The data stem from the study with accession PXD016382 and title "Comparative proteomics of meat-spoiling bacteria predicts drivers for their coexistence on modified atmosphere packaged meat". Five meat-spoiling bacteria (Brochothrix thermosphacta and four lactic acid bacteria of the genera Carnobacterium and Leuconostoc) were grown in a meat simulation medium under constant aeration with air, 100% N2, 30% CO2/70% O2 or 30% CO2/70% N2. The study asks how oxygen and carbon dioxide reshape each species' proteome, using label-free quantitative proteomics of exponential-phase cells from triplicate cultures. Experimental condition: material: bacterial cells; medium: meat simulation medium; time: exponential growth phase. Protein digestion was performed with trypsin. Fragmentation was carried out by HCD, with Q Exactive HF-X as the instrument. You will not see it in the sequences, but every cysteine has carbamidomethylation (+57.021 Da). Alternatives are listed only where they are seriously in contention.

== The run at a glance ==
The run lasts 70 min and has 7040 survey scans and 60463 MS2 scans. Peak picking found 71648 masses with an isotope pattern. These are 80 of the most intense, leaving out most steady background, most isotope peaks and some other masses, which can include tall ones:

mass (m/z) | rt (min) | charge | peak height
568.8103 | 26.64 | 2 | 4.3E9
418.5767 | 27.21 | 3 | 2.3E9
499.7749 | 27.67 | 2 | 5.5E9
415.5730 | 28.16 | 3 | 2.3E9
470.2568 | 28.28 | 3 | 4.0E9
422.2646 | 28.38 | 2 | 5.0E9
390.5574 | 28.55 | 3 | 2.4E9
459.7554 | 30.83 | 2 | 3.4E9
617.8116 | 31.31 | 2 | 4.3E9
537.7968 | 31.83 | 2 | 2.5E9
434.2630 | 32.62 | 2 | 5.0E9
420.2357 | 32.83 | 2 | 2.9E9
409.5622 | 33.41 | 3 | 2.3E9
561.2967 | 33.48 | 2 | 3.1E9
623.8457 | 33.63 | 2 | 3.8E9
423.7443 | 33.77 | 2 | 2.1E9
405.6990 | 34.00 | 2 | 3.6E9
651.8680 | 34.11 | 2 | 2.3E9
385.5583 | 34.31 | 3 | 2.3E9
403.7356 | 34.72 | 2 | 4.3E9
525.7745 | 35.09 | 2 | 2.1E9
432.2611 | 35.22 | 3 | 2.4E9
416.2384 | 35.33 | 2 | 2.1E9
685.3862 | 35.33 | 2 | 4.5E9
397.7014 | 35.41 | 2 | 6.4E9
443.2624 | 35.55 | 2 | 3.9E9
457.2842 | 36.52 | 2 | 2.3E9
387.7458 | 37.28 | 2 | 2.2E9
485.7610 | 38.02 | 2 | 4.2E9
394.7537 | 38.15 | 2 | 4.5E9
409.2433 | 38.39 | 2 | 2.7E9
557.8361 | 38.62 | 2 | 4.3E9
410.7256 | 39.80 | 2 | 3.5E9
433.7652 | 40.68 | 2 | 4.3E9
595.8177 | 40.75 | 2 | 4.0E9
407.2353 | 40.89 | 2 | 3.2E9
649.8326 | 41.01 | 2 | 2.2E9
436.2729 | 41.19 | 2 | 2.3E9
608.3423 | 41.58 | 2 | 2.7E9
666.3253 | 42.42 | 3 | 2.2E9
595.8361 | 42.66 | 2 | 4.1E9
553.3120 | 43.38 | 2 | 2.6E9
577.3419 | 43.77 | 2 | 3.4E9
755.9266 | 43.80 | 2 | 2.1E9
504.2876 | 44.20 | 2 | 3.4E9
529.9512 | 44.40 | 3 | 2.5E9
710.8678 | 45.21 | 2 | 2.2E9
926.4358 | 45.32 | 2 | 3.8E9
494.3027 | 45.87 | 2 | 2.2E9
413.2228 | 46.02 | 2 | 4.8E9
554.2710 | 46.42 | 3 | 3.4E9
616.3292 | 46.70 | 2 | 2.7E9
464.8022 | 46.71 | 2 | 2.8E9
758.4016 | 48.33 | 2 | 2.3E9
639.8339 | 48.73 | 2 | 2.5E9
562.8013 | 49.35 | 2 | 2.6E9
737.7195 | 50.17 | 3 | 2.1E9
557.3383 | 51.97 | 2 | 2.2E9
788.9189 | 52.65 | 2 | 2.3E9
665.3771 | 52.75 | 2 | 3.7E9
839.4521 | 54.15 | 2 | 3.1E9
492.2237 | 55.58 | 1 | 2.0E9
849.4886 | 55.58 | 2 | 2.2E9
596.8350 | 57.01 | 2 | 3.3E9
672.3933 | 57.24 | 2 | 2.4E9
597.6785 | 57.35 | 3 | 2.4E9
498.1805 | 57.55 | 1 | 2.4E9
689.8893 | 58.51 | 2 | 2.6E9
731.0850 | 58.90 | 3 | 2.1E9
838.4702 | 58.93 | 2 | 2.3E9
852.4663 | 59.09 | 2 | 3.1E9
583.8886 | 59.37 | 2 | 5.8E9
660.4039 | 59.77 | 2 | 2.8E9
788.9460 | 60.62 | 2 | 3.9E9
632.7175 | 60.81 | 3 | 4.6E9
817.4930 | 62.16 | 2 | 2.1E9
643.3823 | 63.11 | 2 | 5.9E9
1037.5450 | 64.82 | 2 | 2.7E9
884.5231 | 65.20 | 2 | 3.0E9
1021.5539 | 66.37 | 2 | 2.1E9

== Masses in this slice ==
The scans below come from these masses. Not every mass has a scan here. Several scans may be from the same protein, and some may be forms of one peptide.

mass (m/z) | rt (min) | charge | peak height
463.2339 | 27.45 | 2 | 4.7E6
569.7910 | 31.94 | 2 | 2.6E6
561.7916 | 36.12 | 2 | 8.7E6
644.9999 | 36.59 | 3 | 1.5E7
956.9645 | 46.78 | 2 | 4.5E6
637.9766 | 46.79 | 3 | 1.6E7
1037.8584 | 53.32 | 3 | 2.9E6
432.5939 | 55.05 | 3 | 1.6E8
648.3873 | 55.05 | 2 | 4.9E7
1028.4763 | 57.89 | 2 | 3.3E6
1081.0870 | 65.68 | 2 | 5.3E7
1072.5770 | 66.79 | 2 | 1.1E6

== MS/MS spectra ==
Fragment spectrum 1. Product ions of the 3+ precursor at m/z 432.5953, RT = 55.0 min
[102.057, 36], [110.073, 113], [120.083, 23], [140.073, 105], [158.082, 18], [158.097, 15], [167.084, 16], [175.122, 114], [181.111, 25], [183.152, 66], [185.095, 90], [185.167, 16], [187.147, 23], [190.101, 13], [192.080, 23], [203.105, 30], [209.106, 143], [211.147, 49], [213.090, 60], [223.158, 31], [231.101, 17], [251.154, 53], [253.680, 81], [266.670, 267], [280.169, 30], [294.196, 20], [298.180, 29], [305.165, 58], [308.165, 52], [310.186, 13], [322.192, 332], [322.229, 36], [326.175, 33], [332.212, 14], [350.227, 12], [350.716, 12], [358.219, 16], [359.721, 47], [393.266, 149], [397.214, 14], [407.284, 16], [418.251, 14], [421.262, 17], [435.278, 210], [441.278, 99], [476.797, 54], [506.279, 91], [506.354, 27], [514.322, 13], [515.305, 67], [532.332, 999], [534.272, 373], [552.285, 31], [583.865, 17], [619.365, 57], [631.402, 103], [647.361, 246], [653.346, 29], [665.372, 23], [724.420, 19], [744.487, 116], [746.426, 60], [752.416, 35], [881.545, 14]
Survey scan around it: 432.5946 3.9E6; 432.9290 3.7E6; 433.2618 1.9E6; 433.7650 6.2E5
Proposed sequence: ETIAHLVPLFR
Certainty: 99%
From: Isoleucine--tRNA ligase (ileS, A0A1D2JR27)
Annotation:
* 102.057 = a1
* 110.073 = immonium H
* 120.083 = immonium F
* 158.097 = y1-NH3
* 175.122 = y1
* 181.111 = internal AH-CO
* 183.152 = internal PL-CO
* 203.105 = a2
* 209.106 = internal AH
* 211.147 = internal PL
* 213.090 = b2-H2O
* 223.158 = internal HL-CO
* 231.101 = b2
* 251.154 = internal HL
* 266.670 = y4^2+
* 305.165 = y2-NH3
* 322.192 = y2
* 326.175 = b3-H2O
* 358.219 = internal PLF
* 397.214 = b4-H2O
* 418.251 = y3-NH3
* 421.262 = internal AHLV
* 435.278 = y3
* 441.278 = y7^2+
* 476.797 = y8^2+
* 514.322 = y4-H2O
* 515.305 = y4-NH3
* 532.332 = y4
* 534.272 = b5-H2O
* 552.285 = b5
* 583.865 = y10^2+
* 631.402 = y5
* 647.361 = b6-H2O
* 665.372 = b6
* 744.487 = y6
* 746.426 = b7-H2O
* 881.545 = y7

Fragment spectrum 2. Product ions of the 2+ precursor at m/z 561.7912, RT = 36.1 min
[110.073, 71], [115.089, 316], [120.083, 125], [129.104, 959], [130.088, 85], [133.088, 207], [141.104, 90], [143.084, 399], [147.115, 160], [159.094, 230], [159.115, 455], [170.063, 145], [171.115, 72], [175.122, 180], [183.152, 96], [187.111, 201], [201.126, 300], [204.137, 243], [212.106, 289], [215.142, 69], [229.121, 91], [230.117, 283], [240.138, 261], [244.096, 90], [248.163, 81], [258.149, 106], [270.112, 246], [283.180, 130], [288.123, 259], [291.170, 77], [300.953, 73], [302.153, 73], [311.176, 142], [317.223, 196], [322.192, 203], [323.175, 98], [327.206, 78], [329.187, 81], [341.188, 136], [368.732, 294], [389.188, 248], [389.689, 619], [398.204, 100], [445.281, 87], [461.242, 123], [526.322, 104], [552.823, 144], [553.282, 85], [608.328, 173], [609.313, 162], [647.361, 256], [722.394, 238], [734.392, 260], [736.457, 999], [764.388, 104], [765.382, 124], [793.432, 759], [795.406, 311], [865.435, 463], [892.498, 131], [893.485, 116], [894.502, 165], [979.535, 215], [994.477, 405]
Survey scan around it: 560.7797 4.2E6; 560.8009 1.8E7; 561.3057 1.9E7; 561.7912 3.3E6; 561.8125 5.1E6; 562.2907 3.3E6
Proposed sequence: KEMSPVEFR
Certainty: 99%
From: Isoleucine--tRNA ligase (ileS, A0A1D2JR27)
Annotation:
* 120.083 = immonium F
* 175.122 = y1
* 240.138 = b2-H2O
* 258.149 = b2
* 322.192 = y2
* 389.188 = b3
* 553.282 = precursor-NH3^2+
* 647.361 = y5
* 734.392 = y6
* 865.435 = y7
* 994.477 = y8
Probable second peptide in the scan: AASVANYQLGK (2+, m/z 561.31): b2 143.084, y1 147.115, y2 204.137, b3 230.117, y3 317.223, b4 329.187, y4 445.281, y6 722.394, y7 793.432, y8 892.498, y9 979.535

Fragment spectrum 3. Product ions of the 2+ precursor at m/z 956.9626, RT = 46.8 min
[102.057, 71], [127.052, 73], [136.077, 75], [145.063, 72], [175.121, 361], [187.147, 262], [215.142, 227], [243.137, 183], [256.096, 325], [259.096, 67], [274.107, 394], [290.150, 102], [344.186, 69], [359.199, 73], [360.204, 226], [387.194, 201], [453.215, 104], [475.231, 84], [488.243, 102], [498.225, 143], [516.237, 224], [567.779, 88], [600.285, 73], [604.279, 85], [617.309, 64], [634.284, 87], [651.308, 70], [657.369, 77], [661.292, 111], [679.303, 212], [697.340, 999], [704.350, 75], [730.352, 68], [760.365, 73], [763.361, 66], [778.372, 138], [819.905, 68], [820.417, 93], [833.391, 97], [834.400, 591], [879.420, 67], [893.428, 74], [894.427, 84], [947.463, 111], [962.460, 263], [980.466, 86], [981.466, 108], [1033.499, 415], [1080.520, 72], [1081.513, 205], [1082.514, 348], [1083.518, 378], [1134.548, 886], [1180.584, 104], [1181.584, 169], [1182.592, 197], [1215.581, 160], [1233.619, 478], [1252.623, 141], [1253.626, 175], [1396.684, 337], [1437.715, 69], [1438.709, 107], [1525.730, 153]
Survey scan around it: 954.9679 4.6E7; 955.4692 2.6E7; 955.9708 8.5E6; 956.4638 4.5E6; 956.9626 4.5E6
Proposed sequence: GSELEYVTAQHPFYDR at M+1
Certainty: 99%
From: Isoleucine--tRNA ligase (ileS, A0A1D2JR27)
Annotation:
* 102.057 = immonium E
* 127.052 = b2-H2O
* 136.077 = immonium Y
* 145.063 = b2
* 175.121 = y1
* 215.142 = internal EL-CO
* 243.137 = internal EL
* 256.096 = b3-H2O
* 274.107 = b3
* 290.150 = y2
* 359.199 = a4
* 387.194 = b4
* 453.215 = y3
* 488.243 = a5
* 498.225 = b5-H2O
* 516.237 = b5
* 567.779 = y9^2+
* 600.285 = y4
* 617.309 = y10^2+
* 651.308 = a6
* 661.292 = b6-H2O
* 679.303 = b6
* 697.340 = y5
* 730.352 = b13^2+
* 760.365 = b7-H2O
* 763.361 = y12^2+
* 778.372 = b7
* 819.905 = y13^2+
* 834.400 = y6
* 879.420 = b8
* 947.463 = precursor-H2O^2+
* 962.460 = y7
* 1033.499 = y8
* 1134.548 = y9
* 1215.581 = b11
* 1233.619 = y10
* 1396.684 = y11
* 1525.730 = y12

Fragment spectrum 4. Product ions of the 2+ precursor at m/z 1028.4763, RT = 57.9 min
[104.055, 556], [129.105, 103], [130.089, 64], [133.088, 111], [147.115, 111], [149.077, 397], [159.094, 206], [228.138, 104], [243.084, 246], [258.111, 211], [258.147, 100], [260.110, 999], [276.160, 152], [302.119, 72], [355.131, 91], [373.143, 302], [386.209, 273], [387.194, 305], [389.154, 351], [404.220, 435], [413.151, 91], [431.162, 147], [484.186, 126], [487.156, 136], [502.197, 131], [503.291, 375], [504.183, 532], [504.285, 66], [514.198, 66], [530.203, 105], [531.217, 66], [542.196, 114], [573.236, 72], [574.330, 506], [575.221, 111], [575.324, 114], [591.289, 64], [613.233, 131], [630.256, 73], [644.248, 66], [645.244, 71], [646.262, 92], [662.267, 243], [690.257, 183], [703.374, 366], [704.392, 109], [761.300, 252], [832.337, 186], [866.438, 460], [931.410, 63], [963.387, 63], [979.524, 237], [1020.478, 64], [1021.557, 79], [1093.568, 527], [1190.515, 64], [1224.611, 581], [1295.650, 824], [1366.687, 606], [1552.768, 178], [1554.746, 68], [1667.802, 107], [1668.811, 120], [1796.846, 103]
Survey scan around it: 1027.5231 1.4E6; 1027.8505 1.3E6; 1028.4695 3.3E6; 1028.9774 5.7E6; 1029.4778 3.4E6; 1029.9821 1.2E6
Proposed sequence: MQEDWAAMNLYEAVQEK
Certainty: 99%
From: Isoleucine--tRNA ligase (ileS, A0A1D2JR27)
Annotation:
* 104.055 = immonium M
* 129.105 = y1-H2O
* 130.089 = y1-NH3
* 147.115 = y1
* 159.094 = immonium W
* 228.138 = internal NL
* 243.084 = b2-NH3
* 258.111 = internal QE
* 258.147 = y2-H2O
* 260.110 = b2
* 276.160 = y2
* 302.119 = internal DW
* 355.131 = internal QED-H2O
* 373.143 = internal QED
* 386.209 = y3-H2O
* 387.194 = y3-NH3
* 389.154 = b3
* 404.220 = y3
* 413.151 = internal EDW-H2O
* 431.162 = internal EDW
* 487.156 = b4-NH3
* 502.197 = internal EDWA
* 503.291 = y4
* 504.183 = b4
* 574.330 = y5
* 703.374 = y6
* 761.300 = b6
* 832.337 = b7
* 866.438 = y7
* 963.387 = b8
* 979.524 = y8
* 1093.568 = y9
* 1190.515 = b10
* 1224.611 = y10
* 1295.650 = y11
* 1366.687 = y12
* 1552.768 = y13
* 1667.802 = y14
* 1668.811 = y14 13C
* 1796.846 = y15

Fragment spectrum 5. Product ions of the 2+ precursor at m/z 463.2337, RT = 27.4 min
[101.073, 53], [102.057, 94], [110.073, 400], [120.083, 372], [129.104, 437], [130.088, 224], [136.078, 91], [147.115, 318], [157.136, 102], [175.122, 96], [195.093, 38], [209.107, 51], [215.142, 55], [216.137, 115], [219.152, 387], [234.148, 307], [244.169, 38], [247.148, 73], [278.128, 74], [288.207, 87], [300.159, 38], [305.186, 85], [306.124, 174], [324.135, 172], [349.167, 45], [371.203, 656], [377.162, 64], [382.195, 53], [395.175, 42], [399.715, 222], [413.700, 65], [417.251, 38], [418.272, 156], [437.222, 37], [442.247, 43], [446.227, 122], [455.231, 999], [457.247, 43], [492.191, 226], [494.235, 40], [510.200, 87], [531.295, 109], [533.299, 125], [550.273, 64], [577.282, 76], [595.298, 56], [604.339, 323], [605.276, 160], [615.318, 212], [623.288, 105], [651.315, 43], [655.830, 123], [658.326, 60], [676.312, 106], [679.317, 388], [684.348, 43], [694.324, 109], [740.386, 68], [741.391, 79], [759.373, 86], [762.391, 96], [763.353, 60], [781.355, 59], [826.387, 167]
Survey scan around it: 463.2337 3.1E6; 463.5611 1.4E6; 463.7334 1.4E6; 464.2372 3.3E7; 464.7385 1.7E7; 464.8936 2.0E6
Proposed sequence: VFGQM[Oxidation]AEK
Certainty: 98%
From: Isoleucine--tRNA ligase (ileS, A0A1D2JR27)
Annotation:
* 101.073 = immonium Q
* 102.057 = immonium E
* 120.083 = immonium F
* 129.104 = y1-H2O
* 130.088 = y1-NH3
* 147.115 = y1
* 219.152 = a2
* 247.148 = b2
* 413.700 = y7^2+
* 494.235 = y4
* 615.318 = y6-CH4SO
* 679.317 = y6
* 762.391 = y7-CH4SO
* 826.387 = y7

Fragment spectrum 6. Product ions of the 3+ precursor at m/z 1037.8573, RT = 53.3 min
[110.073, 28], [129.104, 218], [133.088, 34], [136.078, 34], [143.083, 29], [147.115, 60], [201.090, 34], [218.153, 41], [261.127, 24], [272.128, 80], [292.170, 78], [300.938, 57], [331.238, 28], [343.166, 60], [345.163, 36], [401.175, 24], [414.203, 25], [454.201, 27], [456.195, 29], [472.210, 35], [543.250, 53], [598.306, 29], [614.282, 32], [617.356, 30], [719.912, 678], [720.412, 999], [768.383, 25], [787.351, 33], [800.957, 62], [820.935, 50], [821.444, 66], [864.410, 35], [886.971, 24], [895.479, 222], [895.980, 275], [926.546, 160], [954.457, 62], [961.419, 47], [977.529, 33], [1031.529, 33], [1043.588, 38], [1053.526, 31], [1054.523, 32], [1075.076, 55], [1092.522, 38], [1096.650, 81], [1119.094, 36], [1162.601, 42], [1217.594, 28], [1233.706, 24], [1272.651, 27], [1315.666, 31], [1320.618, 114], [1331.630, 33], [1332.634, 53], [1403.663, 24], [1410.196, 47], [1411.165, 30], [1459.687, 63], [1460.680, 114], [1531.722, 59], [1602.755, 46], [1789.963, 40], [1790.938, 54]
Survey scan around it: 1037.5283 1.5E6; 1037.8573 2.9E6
Proposed sequence: YKGMSGYSSPYVPGWDTHGLPIEQQLAK at M+2
Certainty: 90%
From: Isoleucine--tRNA ligase (ileS, A0A1D2JR27)
Annotation:
* 110.073 = immonium H
* 129.104 = y1-H2O
* 136.078 = immonium Y
* 147.115 = y1
* 218.153 = y2
* 272.128 = internal SSP
* 292.170 = b2
* 331.238 = y3
* 456.195 = internal PGWD
* 472.210 = b9-H2O^2+
* 617.356 = y11^2+
* 787.351 = b7
* 886.971 = y16-NH3^2+
* 895.479 = y16^2+
* 895.980 = y16^2+ 13C
* 926.546 = y8
* 961.419 = b9
* 1075.076 = y19^2+
* 1092.522 = b20^2+
* 1096.650 = y10
* 1233.706 = y11
* 1315.666 = y24^2+
* 1320.618 = b12
* 1789.963 = y16

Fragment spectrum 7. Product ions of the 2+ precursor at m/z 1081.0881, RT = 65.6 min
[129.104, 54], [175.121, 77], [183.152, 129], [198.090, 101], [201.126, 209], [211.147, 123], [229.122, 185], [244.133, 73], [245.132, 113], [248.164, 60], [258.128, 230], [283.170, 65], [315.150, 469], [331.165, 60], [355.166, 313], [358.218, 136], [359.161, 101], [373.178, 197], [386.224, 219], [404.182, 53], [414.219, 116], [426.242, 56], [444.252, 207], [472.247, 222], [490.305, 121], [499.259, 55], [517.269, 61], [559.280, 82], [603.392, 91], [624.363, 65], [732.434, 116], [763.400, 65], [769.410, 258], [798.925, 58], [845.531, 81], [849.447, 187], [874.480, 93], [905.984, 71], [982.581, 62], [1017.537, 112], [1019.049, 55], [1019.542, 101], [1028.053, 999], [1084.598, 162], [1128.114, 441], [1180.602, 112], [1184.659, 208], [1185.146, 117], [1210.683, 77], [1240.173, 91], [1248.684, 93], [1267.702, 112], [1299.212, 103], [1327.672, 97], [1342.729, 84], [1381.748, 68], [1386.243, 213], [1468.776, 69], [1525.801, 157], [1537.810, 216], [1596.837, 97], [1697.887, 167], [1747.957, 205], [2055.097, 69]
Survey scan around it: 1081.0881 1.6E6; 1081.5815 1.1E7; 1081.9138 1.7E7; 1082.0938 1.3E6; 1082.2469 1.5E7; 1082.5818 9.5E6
Proposed sequence: AWGVPLPIFYGENGDAIITK
Certainty: 90%
From: Isoleucine--tRNA ligase (ileS, A0A1D2JR27)
Annotation:
* 129.104 = y1-H2O
* 248.164 = y2
* 258.128 = b2
* 315.150 = b3
* 358.218 = internal PIF
* 386.224 = a4
* 414.219 = b4
* 624.363 = b6
* 769.410 = y14^2+
* 874.480 = y16^2+
* 1017.537 = y10
* 1180.602 = y11
* 1327.672 = y12
* 1537.810 = y14
* 1747.957 = y16

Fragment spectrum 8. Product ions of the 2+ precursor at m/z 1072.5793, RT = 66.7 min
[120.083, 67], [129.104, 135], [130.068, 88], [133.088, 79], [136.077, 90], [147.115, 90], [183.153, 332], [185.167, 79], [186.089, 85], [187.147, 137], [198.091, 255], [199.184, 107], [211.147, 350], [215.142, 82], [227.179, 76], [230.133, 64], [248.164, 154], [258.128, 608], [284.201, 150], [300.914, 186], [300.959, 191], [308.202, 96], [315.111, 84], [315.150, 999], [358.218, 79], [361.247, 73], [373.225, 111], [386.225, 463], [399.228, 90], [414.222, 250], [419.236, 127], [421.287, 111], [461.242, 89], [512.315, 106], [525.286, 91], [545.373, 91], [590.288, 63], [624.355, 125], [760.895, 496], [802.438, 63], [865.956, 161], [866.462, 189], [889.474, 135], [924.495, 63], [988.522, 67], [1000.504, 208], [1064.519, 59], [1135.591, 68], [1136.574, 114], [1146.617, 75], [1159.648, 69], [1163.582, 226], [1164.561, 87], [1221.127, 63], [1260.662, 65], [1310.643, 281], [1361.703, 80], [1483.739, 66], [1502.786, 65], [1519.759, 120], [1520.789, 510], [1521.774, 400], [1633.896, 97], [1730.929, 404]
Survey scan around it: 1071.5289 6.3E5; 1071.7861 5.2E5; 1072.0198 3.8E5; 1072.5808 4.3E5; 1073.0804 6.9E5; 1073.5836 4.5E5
Against scan 7, the neutral mass is about 17.02 Da lighter. The peaks in common include that scan's b2, b3, b4, b6 and y2. Shifted by that mass, divided by the ion's charge: scan 7's y10 to 1000.504, y11 to 1163.582, y12 to 1310.643, y14 to 1520.789, y14^2+ to 760.895.
Proposed sequence: AWGVPLPIFYGEN[Ammonia-loss]GDAIITK
Certainty: 70%
From: Isoleucine--tRNA ligase (ileS, A0A1D2JR27), if the peptide is right
Annotation:
* 120.083 = immonium F
* 129.104 = y1-H2O
* 136.077 = immonium Y
* 147.115 = y1
* 183.153 = internal PL-CO
* 187.147 = internal IT-CO
* 199.184 = internal II-CO
* 211.147 = internal PL
* 215.142 = internal IT
* 227.179 = internal II
* 230.133 = a2
* 248.164 = y2
* 258.128 = b2
* 308.202 = internal PLP
* 315.150 = b3
* 358.218 = internal PIF
* 361.247 = y3
* 386.225 = a4
* 414.222 = b4
* 421.287 = internal PLPI
* 545.373 = y5
* 624.355 = b6
* 760.895 = y14^2+
* 865.956 = y16^2+
* 866.462 = y16^2+ 13C
* 1000.504 = y10
* 1163.582 = y11
* 1310.643 = y12
* 1502.786 = y14-H2O
* 1520.789 = y14
* 1633.896 = y15
* 1730.929 = y16

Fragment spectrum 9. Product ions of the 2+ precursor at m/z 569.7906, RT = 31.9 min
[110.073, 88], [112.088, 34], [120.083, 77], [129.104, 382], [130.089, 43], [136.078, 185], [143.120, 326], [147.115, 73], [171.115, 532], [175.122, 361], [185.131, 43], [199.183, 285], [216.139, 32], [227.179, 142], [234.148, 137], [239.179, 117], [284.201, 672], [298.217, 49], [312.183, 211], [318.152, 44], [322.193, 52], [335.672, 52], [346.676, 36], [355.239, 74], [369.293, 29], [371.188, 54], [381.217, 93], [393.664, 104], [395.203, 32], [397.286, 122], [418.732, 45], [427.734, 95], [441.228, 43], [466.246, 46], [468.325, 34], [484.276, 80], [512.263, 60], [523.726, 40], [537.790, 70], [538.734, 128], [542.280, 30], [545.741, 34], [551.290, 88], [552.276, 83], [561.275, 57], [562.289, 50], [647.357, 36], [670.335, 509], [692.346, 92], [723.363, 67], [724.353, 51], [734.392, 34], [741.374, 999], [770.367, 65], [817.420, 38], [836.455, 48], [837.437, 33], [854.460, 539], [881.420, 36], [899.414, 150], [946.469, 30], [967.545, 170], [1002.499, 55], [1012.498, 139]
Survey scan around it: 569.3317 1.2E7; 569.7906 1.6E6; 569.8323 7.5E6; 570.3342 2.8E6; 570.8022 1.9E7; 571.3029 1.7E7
Relative to scan 2, the neutral mass is about 16.00 Da heavier. The peaks in common include scan 2's y1, y2, y5 and y6. Shifted by that mass: that scan's y7 to 881.420.
Proposed sequence: KEM[Oxidation]SPVEFR
Certainty: 90%
From: Isoleucine--tRNA ligase (ileS, A0A1D2JR27)
Annotation:
* 112.088 = immonium R-NH3
* 120.083 = immonium F
* 175.122 = y1
* 322.193 = y2
* 335.672 = b6-H2O^2+
* 537.790 = precursor-CH4SO^2+
* 561.275 = precursor-NH3^2+
* 647.357 = y5
* 670.335 = b6-H2O
* 734.392 = y6
* 881.420 = y7
* 946.469 = y8-CH4SO
Probable second peptide in the scan: AVIIATGAEHR (2+, m/z 569.33): b2 171.115, b3 284.201, y2 312.183, b4 397.286, y3 441.228, b5 468.325, y4 512.263, y7 741.374, y8 854.460, y9 967.545

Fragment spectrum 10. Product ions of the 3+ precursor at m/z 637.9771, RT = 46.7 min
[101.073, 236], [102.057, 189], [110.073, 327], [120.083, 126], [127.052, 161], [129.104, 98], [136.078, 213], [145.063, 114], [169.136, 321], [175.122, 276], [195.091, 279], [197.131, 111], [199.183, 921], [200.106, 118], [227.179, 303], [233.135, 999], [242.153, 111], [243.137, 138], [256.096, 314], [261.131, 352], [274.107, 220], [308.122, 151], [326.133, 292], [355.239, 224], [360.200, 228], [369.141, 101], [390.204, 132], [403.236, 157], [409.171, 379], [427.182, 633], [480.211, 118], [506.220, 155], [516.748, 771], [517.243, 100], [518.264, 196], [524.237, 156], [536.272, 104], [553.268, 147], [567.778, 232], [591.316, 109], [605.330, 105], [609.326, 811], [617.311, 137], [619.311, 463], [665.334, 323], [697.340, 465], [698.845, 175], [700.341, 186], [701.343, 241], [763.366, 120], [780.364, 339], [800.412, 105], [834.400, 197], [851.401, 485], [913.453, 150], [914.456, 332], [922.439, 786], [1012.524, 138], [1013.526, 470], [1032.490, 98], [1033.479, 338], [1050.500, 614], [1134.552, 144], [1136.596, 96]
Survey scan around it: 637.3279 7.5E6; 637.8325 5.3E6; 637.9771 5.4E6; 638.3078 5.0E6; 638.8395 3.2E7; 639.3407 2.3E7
Proposed sequence: GSELEYVTAQHPFYDR
Certainty: 99%
From: Isoleucine--tRNA ligase (ileS, A0A1D2JR27)
Annotation:
* 101.073 = immonium Q
* 102.057 = immonium E
* 110.073 = immonium H
* 120.083 = immonium F
* 127.052 = b2-H2O
* 136.078 = immonium Y
* 145.063 = b2
* 175.122 = y1
* 256.096 = b3-H2O
* 274.107 = b3
* 567.778 = y9^2+
* 617.311 = y10^2+
* 697.340 = y5
* 698.845 = y11^2+
* 763.366 = y12^2+
* 834.400 = y6
* 1134.552 = y9
Probable second peptide in the scan: LIQAADFDVER (2+, m/z 638.84): b2 227.179, b3 355.239, y3 403.236, y4 518.264, y5 665.334, y6 780.364, y7 851.401, y8 922.439, y9 1050.500

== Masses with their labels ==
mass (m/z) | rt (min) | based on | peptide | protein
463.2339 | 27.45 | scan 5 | VFGQM[Oxidation]AEK | ileS
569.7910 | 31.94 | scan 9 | KEM[Oxidation]SPVEFR | ileS
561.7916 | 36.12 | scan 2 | KEMSPVEFR | ileS
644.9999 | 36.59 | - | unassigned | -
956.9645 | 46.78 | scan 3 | GSELEYVTAQHPFYDR at M+1 | ileS
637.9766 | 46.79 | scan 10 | GSELEYVTAQHPFYDR | ileS
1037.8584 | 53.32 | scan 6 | YKGMSGYSSPYVPGWDTHGLPIEQQLAK at M+2 | ileS
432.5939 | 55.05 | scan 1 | ETIAHLVPLFR | ileS
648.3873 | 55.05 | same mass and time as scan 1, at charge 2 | ETIAHLVPLFR | ileS
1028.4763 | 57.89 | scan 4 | MQEDWAAMNLYEAVQEK | ileS
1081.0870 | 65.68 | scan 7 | AWGVPLPIFYGENGDAIITK | ileS
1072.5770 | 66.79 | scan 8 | AWGVPLPIFYGEN[Ammonia-loss]GDAIITK (uncertain) | ileS, if the peptide is right

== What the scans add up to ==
- Scans 1, 2, 3, 4, 5, 6, 7, 9 and 10: 7 peptides of Isoleucine--tRNA ligase (ileS, A0A1D2JR27). These scans cover residues 27-43, 80-107, 113-121, 166-173, 288-303 and 456-486 of its 926 residues. Scan 8 may belong here too.